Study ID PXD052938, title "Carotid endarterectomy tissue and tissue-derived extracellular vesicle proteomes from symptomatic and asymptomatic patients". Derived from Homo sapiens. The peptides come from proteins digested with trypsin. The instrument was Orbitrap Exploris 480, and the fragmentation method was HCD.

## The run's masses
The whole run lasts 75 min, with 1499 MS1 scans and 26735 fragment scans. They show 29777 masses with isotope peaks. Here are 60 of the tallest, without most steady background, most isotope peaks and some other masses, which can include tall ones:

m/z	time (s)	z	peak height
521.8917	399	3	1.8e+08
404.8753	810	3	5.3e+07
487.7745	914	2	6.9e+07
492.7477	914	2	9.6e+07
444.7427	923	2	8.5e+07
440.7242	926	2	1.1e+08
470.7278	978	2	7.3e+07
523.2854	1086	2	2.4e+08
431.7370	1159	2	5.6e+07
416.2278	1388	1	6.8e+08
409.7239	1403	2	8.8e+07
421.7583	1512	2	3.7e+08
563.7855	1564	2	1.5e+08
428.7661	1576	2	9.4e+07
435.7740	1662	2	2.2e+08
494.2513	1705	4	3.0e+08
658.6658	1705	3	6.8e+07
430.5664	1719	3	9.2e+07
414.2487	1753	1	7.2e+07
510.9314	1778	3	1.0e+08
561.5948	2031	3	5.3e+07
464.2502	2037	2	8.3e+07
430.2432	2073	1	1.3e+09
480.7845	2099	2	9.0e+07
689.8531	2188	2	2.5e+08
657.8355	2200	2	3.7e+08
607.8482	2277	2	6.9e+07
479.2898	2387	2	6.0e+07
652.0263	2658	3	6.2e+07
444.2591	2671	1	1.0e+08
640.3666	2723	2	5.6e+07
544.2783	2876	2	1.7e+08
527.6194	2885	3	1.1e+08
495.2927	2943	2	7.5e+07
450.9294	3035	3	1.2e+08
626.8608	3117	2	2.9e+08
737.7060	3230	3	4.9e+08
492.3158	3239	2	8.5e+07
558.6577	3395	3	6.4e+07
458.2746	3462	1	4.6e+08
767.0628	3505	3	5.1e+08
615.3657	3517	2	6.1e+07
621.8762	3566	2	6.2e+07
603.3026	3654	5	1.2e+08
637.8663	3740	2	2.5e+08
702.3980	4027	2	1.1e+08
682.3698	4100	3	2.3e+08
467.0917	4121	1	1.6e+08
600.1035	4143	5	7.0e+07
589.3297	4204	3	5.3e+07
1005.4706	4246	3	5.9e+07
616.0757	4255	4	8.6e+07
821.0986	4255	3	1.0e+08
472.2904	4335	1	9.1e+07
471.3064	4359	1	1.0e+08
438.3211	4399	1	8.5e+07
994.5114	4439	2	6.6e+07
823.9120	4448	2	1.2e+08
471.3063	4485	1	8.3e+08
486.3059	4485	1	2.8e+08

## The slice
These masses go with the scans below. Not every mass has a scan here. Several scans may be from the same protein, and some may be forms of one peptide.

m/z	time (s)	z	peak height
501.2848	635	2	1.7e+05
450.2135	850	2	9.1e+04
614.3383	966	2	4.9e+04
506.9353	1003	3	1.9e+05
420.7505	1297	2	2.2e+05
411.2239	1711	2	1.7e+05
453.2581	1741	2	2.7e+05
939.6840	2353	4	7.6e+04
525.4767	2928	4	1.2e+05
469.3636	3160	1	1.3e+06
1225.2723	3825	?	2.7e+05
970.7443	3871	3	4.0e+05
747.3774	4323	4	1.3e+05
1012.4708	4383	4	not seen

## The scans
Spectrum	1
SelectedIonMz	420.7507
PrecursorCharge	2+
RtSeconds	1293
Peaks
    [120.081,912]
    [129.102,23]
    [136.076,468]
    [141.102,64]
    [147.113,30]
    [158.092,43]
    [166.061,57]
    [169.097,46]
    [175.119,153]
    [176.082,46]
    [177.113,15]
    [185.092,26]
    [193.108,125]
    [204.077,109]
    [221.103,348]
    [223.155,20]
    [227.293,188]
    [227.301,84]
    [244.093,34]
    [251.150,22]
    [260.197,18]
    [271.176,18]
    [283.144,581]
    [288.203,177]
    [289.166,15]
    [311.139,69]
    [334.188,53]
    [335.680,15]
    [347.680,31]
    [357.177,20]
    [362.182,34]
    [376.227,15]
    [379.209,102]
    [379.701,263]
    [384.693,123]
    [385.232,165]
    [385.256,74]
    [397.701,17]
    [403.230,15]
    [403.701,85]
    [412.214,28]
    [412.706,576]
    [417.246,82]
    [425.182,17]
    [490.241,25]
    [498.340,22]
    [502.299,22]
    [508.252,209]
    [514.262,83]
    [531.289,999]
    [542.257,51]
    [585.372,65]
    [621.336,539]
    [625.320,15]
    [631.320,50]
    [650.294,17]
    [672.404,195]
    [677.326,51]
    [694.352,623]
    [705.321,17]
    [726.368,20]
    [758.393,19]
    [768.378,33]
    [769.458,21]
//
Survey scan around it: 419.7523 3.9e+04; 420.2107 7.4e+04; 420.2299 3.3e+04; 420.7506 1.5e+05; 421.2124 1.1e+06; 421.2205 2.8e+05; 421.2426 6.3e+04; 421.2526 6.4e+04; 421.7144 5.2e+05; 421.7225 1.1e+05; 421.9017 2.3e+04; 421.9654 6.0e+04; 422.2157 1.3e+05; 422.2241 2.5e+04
Leading candidate: APSSLPLR (prob. 0.90)
From: Protein 4.2 (EPB42, P16452)
Annotation:
| m/z | ion |
|---|---|
| 141.102 | a_2 |
| 158.092 | y_1-17 |
| 169.097 | b_2 |
| 175.119 | y_1 |
| 271.176 | y_2-17 |
| 288.203 | y_2 |
| 376.227 | y_7-18^2 |
| 385.232 | y_7^2 |
| 385.256 | y_3 |
| 498.340 | y_4 |
| 585.372 | y_5 |
| 672.404 | y_6 |
| 769.458 | y_7 |

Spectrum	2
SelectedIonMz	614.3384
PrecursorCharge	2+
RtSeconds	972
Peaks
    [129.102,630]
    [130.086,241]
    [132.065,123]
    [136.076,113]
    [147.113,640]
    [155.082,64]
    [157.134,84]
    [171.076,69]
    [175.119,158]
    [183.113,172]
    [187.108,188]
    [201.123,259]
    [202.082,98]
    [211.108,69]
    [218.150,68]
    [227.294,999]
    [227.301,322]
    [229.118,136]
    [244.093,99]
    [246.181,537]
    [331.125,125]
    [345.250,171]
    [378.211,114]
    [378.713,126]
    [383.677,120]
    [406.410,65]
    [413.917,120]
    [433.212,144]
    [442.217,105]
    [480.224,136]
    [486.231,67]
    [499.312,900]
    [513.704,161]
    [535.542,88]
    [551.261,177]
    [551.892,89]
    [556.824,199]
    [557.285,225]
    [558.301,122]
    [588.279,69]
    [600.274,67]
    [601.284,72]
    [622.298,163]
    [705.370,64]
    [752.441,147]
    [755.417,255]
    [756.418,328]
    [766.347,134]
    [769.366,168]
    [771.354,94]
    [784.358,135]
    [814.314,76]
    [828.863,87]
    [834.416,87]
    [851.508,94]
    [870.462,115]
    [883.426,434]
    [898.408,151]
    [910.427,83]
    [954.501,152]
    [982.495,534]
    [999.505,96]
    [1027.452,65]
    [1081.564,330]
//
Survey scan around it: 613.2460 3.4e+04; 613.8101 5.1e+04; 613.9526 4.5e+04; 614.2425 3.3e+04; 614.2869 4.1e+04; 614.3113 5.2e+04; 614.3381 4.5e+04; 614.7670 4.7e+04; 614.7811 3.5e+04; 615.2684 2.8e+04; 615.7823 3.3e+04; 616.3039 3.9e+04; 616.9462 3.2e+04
Leading candidate: DDVRNPSVVVK (prob. 0.99)
From: Collagen alpha-3(VI) chain (COL6A3, P12111)
Annotation:
| m/z | ion |
|---|---|
| 129.102 | y_1-18 |
| 130.086 | y_1-17 |
| 147.113 | y_1 |
| 246.181 | y_2 |
| 345.250 | y_3 |
| 383.677 | b_7-18^2 |
| 433.212 | b_8-18^2 |
| 442.217 | b_8^2 |
| 486.231 | b_4 |
| 499.312 | y_9^2 |
| 556.824 | y_10^2 |
| 600.274 | b_5 |
| 766.347 | b_7-18 |
| 784.358 | b_7 |
| 883.426 | b_8 |
| 954.501 | a_9 |
| 982.495 | b_9 |
| 1081.564 | b_10 |

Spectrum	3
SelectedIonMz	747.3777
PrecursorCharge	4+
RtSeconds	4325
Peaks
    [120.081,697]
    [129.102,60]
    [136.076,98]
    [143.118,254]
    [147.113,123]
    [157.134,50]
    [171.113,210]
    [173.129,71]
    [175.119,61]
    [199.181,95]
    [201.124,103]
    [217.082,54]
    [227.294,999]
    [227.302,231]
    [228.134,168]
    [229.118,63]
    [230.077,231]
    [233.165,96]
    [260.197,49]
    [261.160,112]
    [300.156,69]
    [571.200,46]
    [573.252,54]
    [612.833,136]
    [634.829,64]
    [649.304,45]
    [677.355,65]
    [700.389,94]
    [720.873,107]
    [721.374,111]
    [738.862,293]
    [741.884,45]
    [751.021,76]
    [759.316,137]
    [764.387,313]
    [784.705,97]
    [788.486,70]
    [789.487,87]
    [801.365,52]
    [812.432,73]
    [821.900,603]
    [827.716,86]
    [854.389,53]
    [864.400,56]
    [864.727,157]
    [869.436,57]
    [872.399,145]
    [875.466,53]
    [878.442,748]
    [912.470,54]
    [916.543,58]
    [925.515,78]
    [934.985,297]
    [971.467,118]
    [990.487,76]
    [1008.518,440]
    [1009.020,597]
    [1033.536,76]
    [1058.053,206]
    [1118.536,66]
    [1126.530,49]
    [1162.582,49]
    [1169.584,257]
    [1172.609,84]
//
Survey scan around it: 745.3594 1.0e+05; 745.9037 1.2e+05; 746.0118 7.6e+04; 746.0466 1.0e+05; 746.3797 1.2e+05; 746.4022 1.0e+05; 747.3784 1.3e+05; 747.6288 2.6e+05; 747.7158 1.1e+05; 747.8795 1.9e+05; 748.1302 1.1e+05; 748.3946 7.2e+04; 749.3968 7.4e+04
Leading candidate: AVESDAADIVFLIDSSEGVRPDGFAHIR (prob. 0.99)
From: Collagen alpha-3(VI) chain (COL6A3, P12111)
Annotation:
| m/z | ion |
|---|---|
| 120.081 | imm(F) |
| 143.118 | a_2 |
| 171.113 | b_2 |
| 175.119 | y_1 |
| 201.124 | VE-28 internal |
| 217.082 | ES internal |
| 229.118 | VE internal |
| 233.165 | FL-28 internal |
| 261.160 | FL internal |
| 300.156 | b_3 |
| 573.252 | b_6 |
| 612.833 | y_11^2 |
| 677.355 | y_12^2 |
| 700.389 | y_6 |
| 720.873 | y_13^2 |
| 721.374 | y_13^2 isotope |
| 759.316 | b_8 |
| 764.387 | y_14^2 |
| 821.900 | y_15^2 |
| 854.389 | b_9-18 |
| 869.436 | y_16-18^2 |
| 872.399 | b_9 |
| 878.442 | y_16^2 |
| 912.470 | y_8 |
| 934.985 | y_17^2 |
| 971.467 | b_10 |
| 1008.518 | y_18^2 |
| 1009.020 | y_18^2 isotope |
| 1058.053 | y_19^2 |
| 1118.536 | b_11 |

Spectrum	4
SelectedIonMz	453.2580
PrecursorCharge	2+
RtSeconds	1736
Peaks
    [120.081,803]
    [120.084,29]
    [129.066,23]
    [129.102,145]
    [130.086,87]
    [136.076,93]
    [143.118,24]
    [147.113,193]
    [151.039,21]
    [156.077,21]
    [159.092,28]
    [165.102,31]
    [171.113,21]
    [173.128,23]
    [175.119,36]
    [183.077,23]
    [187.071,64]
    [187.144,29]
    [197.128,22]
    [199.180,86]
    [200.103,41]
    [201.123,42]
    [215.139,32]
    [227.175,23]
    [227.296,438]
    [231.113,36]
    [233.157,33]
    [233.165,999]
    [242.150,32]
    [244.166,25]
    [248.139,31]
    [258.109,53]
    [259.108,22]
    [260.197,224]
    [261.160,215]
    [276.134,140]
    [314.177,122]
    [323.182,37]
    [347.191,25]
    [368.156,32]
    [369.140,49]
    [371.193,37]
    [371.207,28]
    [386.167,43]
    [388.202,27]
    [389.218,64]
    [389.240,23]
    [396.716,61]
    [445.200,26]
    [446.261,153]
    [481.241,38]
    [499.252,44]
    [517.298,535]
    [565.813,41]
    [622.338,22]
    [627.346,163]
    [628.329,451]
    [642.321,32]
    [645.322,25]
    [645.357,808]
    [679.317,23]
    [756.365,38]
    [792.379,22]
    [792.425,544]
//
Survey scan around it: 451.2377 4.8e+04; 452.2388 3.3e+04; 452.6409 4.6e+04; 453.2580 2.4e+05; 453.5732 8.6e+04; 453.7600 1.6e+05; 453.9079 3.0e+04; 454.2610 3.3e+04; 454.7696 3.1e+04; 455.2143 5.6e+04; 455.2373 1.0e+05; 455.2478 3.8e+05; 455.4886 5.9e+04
Leading candidate: LFQAGELK (prob. 0.99)
From: Annexin A5 (ANXA5, P08758)
Annotation:
| m/z | ion |
|---|---|
| 120.081 | imm(F) |
| 129.066 | AG internal |
| 129.102 | y_1-18 |
| 130.086 | y_1-17 |
| 147.113 | y_1 |
| 187.071 | GE internal |
| 200.103 | QA internal |
| 233.165 | a_2 |
| 248.139 | FQ-28 internal |
| 258.109 | AGE internal |
| 260.197 | y_2 |
| 261.160 | b_2 |
| 276.134 | FQ internal |
| 314.177 | y_6-18^2 |
| 323.182 | y_6^2 |
| 371.193 | AGEL internal |
| 371.207 | b_3-18 |
| 386.167 | QAGE internal |
| 388.202 | y_7-17^2 |
| 389.218 | b_3 |
| 389.240 | y_3 |
| 396.716 | y_7^2 |
| 446.261 | y_4 |
| 517.298 | y_5 |
| 627.346 | y_6-18 |
| 628.329 | y_6-17 |
| 645.357 | y_6 |
| 792.425 | y_7 |

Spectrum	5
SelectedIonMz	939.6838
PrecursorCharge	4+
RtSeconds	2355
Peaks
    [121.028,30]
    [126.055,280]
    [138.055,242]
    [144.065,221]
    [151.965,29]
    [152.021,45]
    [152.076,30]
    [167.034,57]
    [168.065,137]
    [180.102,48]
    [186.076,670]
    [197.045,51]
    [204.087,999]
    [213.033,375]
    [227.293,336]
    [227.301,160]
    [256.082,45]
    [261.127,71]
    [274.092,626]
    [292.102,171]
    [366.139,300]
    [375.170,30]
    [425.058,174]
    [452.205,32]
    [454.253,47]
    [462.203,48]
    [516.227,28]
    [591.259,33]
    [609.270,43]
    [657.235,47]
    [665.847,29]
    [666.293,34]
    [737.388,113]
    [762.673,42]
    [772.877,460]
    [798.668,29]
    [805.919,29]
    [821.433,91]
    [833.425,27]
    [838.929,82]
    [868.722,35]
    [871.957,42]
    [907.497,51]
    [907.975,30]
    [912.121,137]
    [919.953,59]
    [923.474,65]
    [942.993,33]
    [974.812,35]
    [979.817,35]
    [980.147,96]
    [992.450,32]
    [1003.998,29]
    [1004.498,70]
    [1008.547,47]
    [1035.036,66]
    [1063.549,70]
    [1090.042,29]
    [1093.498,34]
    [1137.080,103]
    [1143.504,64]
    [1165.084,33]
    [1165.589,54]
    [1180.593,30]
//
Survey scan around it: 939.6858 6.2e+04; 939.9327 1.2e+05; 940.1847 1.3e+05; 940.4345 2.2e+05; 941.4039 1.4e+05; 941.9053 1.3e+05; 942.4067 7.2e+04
Leading candidate: IM(+15.99)NSFGPSAATPAPPGVDTPPPSRPEK with O-linked sugar of composition HexNAc2Hex2NeuAc1 (+1021.360 Da) (unlocalised) (prob. 0.90)
From: Collagen alpha-3(VI) chain (COL6A3, P12111)
Annotation:
| m/z | ion |
|---|---|
| 138.055 | HexNAc fragment oxonium |
| 144.065 | HexNAc fragment oxonium |
| 168.065 | HexNAc-2H2O oxonium |
| 186.076 | HexNAc-H2O oxonium |
| 204.087 | HexNAc oxonium |
| 261.127 | b_2 |
| 274.092 | NeuAc-H2O oxonium |
| 292.102 | NeuAc oxonium |
| 366.139 | HexHexNAc oxonium |
| 375.170 | b_3 |
| 454.253 | y_8^2 |
| 462.203 | b_4 |
| 591.259 | b_5-18 |
| 609.270 | b_5 |
| 657.235 | HexHexNAcNeuAc oxonium |
| 666.293 | b_6 |
| 737.388 | y_14^2 |
| 821.433 | y_16^2 |
| 871.957 | y_17^2 |
| 907.497 | y_8 |
| 912.121 | Y0^3 |
| 942.993 | y_19^2 |
| 979.817 | Y1^3 |
| 980.147 | Y1^3 isotope |
| 992.450 | b_10 |
| 1008.547 | y_9 |
| 1035.036 | y_21^2 |
| 1063.549 | y_22^2 |
| 1093.498 | b_11 |
| 1137.080 | y_23^2 |
| 1180.593 | y_24^2 |

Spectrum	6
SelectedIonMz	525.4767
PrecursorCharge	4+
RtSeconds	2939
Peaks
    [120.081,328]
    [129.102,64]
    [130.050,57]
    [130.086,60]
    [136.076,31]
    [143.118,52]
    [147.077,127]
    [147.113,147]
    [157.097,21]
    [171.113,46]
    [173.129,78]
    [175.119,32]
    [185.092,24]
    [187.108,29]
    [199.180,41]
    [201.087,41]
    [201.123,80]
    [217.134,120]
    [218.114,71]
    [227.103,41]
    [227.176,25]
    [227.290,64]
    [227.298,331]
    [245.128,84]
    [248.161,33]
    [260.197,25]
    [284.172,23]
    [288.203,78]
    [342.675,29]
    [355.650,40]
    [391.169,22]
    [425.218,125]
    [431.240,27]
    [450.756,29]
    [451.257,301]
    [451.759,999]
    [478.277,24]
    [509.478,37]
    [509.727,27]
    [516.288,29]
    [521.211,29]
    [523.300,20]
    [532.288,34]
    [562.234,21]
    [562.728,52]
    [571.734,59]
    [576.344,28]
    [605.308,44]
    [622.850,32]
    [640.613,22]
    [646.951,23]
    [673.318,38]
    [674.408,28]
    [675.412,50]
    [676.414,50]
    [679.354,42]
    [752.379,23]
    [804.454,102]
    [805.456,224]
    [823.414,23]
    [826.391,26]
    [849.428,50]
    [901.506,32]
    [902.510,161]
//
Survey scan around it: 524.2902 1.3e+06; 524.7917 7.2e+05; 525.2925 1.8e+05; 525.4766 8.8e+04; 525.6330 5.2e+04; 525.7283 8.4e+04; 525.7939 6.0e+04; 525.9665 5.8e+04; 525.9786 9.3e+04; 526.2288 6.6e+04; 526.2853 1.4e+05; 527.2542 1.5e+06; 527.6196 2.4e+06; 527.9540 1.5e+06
Leading candidate: PSQMEHAMETMM(+15.99)FTFHK (prob. 0.90); alternatively PSQMEHAMETM(+15.99)MFTFHK (prob. 0.05)
The fragments leave the site open.
From: Protein S100-A10 (S100A10, P60903)
Annotation (first sequence):
| m/z | ion |
|---|---|
| 120.081 | imm(F) |
| 129.102 | y_1-18 |
| 130.086 | y_1-17 |
| 147.113 | y_1 |
| 157.097 | a_2 |
| 185.092 | b_2 |
| 284.172 | y_2 |
| 355.650 | b_6^2 |
| 391.169 | b_7^2 |
| 431.240 | y_3 |
| 509.478 | parent-64^4 |
| 509.727 | parent-64^4 isotope |
| 521.211 | b_9^2 |
| 532.288 | y_4 |
| 562.728 | b_10-18^2 |
| 571.734 | b_10^2 |
| 679.354 | y_5 |
| 826.391 | y_6 |

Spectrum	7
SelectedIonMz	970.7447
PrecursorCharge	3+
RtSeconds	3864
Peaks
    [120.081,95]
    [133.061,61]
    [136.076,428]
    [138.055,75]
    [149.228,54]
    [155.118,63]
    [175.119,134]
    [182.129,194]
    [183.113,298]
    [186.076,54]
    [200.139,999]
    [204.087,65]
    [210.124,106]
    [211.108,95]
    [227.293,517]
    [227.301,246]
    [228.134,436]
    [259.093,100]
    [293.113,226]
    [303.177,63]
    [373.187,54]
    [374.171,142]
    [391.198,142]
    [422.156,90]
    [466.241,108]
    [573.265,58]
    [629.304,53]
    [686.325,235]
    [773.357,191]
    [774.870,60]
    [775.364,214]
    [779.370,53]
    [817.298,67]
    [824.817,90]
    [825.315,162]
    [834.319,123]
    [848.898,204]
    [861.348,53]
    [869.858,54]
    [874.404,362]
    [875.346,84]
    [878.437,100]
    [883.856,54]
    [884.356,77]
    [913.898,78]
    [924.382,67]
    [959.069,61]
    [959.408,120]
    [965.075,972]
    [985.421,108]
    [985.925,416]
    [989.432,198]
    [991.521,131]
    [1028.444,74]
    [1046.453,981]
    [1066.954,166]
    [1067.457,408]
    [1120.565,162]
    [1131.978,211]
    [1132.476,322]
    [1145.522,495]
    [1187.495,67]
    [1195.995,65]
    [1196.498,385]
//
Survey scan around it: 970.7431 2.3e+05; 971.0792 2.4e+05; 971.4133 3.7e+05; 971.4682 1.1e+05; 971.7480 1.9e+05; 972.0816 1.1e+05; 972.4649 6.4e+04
Leading candidate: QVYEEEYGSSLEDDVVGDTSGYYQR, carrying a sodium ion in place of a proton (+21.982 Da) at an undetermined site (prob. 0.90)
From: Annexin A5 (ANXA5, P08758)
Annotation:
| m/z | ion |
|---|---|
| 136.076 | imm(Y) |
| 175.119 | y_1 |
| 200.139 | a_2 |
| 210.124 | b_2-18 |
| 211.108 | b_2-17 |
| 228.134 | b_2 |
| 259.093 | EE internal |
| 293.113 | YE internal |
| 303.177 | y_2 |
| 373.187 | b_3-18 |
| 374.171 | b_3-17 |
| 391.198 | b_3 |
| 422.156 | YEE internal |
| 466.241 | y_3 |
| 573.265 | y_10^2 |
| 629.304 | y_4 |
| 686.325 | y_5 |
| 773.357 | y_6 |
| 874.404 | y_7 |
| 965.075 | parent-17^3 |
| 985.421 | y_18^2 |
| 989.432 | y_8 |
| 1028.444 | y_9-18 |
| 1046.453 | y_9 |
| 1066.954 | y_19^2 |
| 1067.457 | y_19^2 isotope |
| 1145.522 | y_10 |
| 1195.995 | y_21^2 |

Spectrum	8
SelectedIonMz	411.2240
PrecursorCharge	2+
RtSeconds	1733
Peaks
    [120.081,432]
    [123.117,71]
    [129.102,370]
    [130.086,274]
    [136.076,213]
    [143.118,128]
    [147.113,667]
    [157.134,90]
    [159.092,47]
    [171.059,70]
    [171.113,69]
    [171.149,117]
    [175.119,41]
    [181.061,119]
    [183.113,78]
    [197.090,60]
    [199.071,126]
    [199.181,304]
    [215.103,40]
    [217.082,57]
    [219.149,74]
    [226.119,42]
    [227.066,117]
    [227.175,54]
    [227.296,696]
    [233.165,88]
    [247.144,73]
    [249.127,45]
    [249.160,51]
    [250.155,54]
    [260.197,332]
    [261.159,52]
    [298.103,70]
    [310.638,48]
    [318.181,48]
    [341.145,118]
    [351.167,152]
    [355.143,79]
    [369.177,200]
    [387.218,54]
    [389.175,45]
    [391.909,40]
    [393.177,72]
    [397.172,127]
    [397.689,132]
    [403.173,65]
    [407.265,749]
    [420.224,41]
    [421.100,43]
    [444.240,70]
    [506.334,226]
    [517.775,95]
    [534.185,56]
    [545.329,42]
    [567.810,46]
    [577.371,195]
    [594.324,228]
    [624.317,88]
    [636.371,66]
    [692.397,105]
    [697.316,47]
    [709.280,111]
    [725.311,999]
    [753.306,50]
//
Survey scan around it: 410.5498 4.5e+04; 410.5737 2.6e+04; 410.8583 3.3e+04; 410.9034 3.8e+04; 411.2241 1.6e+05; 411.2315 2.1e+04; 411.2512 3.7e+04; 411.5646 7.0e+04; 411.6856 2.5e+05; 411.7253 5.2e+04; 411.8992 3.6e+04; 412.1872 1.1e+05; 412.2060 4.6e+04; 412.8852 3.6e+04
Leading candidate: EDAVFLK (prob. 0.99)
From: Protein 4.2 (EPB42, P16452)
Annotation:
| m/z | ion |
|---|---|
| 120.081 | imm(F) |
| 129.102 | y_1-18 |
| 130.086 | y_1-17 |
| 147.113 | y_1 |
| 217.082 | a_2 |
| 227.066 | b_2-18 |
| 260.197 | y_2 |
| 298.103 | b_3-18 |
| 318.181 | AVF internal |
| 397.172 | b_4-18 |
| 407.265 | y_3 |
| 506.334 | y_4 |
| 577.371 | y_5 |
| 692.397 | y_6 |

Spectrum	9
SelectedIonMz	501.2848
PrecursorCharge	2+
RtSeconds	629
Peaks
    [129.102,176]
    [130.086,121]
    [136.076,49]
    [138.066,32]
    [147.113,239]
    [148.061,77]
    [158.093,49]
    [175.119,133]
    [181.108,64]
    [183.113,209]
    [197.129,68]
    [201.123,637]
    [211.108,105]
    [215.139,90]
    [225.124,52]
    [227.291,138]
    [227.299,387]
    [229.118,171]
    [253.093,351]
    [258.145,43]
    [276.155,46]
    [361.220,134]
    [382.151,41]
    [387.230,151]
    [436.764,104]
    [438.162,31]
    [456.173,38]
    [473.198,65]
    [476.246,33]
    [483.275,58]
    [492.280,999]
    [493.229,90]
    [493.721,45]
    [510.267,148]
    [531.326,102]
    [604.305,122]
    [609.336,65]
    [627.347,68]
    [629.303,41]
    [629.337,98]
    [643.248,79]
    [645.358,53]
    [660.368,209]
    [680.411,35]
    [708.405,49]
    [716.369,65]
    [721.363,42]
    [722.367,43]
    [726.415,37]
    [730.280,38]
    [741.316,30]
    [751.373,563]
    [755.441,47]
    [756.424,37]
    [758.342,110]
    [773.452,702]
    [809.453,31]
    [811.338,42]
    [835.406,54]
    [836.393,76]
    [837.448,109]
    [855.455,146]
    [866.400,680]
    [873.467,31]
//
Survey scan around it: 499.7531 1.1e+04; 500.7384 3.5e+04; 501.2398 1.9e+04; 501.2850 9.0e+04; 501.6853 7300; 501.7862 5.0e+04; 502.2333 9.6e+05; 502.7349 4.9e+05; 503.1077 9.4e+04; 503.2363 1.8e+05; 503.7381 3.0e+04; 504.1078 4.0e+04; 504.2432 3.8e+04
Leading candidate: EVLERVEK (prob. 0.99)
From: Protein 4.2 (EPB42, P16452)
Annotation:
| m/z | ion |
|---|---|
| 129.102 | y_1-18 |
| 130.086 | y_1-17 |
| 147.113 | y_1 |
| 201.123 | a_2 |
| 211.108 | b_2-18 |
| 229.118 | b_2 |
| 258.145 | y_2-18 |
| 276.155 | y_2 |
| 387.230 | y_6^2 |
| 436.764 | y_7^2 |
| 492.280 | parent-18^2 |
| 531.326 | y_4 |
| 609.336 | b_5-18 |
| 627.347 | b_5 |
| 660.368 | y_5 |
| 708.405 | b_6-18 |
| 726.415 | b_6 |
| 755.441 | y_6-18 |
| 756.424 | y_6-17 |
| 773.452 | y_6 |
| 837.448 | b_7-18 |
| 855.455 | b_7 |
Likely also present: HDFQDSVR, charge 2, m/z 502.23; its peaks: y_1 175.119, b_2 253.093, y_3 361.220, y_4 476.246, y_5 604.305, b_5 643.248, b_6 730.280, y_6 751.373, y_7 866.400

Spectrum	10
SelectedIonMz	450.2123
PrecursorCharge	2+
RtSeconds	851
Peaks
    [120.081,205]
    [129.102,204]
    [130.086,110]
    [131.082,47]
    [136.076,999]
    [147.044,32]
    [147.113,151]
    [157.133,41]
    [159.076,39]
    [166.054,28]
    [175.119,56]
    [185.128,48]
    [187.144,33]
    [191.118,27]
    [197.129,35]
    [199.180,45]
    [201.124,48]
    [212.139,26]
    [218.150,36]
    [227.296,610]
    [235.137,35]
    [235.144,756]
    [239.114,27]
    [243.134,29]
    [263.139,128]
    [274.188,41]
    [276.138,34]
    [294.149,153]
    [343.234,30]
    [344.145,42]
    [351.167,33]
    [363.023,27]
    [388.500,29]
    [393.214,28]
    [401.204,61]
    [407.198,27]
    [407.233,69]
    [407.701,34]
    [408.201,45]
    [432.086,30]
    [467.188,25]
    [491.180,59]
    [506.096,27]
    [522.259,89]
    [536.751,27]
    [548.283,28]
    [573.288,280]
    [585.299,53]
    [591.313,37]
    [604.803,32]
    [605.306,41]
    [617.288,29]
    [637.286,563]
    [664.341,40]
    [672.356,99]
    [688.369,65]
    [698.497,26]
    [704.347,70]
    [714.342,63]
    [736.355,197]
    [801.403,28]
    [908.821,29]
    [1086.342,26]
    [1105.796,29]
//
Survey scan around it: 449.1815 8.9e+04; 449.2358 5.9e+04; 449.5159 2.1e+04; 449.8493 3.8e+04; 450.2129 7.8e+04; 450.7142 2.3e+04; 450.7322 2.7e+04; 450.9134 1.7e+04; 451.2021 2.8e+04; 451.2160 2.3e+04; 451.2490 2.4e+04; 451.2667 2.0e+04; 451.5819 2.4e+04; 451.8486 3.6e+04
Leading candidate: YVDDIM(+15.99)K (prob. 0.99)
From: ELMO domain-containing protein 2 (ELMOD2, Q8IZ81)
Annotation:
| m/z | ion |
|---|---|
| 129.102 | y_1-18 |
| 130.086 | y_1-17 |
| 136.076 | imm(Y) |
| 147.113 | y_1 |
| 235.144 | a_2 |
| 263.139 | b_2 |
| 276.138 | y_2-18 |
| 294.149 | y_2 |
| 343.234 | y_3-64 |
| 344.145 | DDI internal |
| 407.233 | y_3 |
| 491.180 | DDIM(+15.99) internal |
| 522.259 | y_4 |
| 573.288 | y_5-64 |
| 637.286 | y_5 |
| 672.356 | y_6-64 |
| 736.355 | y_6 |

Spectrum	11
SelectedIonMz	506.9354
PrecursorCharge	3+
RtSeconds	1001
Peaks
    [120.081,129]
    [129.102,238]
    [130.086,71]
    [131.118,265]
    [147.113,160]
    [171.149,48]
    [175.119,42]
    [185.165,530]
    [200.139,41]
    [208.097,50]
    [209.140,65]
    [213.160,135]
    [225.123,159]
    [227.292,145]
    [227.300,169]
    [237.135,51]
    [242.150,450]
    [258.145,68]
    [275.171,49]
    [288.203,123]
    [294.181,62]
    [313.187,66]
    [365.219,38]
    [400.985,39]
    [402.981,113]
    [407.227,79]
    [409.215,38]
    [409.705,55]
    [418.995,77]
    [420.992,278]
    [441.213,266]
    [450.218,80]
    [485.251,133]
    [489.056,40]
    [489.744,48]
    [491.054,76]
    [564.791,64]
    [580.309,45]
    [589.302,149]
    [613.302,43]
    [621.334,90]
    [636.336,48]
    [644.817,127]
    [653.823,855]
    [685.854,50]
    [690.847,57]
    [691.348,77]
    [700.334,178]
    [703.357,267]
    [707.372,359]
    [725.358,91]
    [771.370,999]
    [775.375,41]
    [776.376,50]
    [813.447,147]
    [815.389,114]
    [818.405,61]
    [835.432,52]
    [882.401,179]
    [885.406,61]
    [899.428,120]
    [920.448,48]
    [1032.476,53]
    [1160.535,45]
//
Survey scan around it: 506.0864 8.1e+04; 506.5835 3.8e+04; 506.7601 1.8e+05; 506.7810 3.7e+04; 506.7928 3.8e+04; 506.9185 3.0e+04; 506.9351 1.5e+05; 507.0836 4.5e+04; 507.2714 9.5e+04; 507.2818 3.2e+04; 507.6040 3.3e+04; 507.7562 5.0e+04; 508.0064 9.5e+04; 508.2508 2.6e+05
Leading candidate: LVETRPAGDGTFQK (prob. 0.99)
From: HLA class I histocompatibility antigen, A alpha chain (HLA-A, P04439) (or a close relative)
Annotation:
| m/z | ion |
|---|---|
| 120.081 | imm(F) |
| 129.102 | y_1-18 |
| 130.086 | y_1-17 |
| 147.113 | y_1 |
| 185.165 | a_2 |
| 213.160 | b_2 |
| 258.145 | y_2-17 |
| 275.171 | y_2 |
| 580.309 | y_5 |
| 589.302 | y_11^2 |
| 644.817 | y_12-18^2 |
| 653.823 | y_12^2 |
| 703.357 | y_13^2 |
| 920.448 | y_9 |

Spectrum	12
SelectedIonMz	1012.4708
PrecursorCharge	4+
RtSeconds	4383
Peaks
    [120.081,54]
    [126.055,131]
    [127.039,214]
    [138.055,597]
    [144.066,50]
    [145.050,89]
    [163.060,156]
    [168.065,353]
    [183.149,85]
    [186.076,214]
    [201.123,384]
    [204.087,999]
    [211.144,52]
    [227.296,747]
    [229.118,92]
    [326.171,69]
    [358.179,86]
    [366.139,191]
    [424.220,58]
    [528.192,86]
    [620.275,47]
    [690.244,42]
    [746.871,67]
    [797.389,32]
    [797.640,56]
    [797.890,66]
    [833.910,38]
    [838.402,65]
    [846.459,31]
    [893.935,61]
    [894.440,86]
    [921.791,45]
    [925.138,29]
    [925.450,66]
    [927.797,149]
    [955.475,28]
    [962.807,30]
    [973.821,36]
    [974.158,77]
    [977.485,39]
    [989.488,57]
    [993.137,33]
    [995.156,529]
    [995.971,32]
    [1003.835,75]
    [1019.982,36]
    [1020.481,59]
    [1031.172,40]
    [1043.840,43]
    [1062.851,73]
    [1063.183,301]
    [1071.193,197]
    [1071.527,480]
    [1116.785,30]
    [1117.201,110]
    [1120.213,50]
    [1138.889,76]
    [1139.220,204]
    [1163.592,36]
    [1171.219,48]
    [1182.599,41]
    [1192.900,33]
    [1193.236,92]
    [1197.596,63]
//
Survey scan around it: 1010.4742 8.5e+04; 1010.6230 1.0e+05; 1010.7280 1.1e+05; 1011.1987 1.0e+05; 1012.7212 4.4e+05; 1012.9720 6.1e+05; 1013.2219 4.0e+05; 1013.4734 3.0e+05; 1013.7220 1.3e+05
Leading candidate: not identified

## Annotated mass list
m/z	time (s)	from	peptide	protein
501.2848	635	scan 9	EVLERVEK	EPB42
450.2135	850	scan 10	YVDDIM(+15.99)K	ELMOD2
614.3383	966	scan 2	DDVRNPSVVVK	COL6A3
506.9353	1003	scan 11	LVETRPAGDGTFQK	HLA-A (or a close relative)
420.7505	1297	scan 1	APSSLPLR	EPB42
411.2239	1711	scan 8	EDAVFLK	EPB42
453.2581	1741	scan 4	LFQAGELK	ANXA5
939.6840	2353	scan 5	IM(+15.99)NSFGPSAATPAPPGVDTPPPSRPEK with O-linked sugar of composition HexNAc2Hex2NeuAc1 (+1021.360 Da); the site is not settled	COL6A3
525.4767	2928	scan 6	PSQMEHAMETMM(+15.99)FTFHK (site uncertain)	S100A10
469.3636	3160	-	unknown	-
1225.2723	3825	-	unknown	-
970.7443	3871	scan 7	QVYEEEYGSSLEDDVVGDTSGYYQR, carrying a sodium ion in place of a proton (+21.982 Da) at an undetermined site	ANXA5
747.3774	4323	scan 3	AVESDAADIVFLIDSSEGVRPDGFAHIR	COL6A3
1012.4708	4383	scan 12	unknown	-

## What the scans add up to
- Scans 1, 8 and 9: 3 peptides of Protein 4.2 (EPB42, P16452). These scans cover residues 144-150, 446-453 and 481-488 of its 691 residues.
- Scans 2, 3 and 5: 3 peptides of Collagen alpha-3(VI) chain (COL6A3, P12111). These scans cover residues 1146-1156, 1429-1456 and 1609-1635 of its 3177 residues.
- Scans 4 and 7: 2 peptides of Annexin A5 (ANXA5, P08758). These scans cover residues 127-151 and 179-186 of its 320 residues.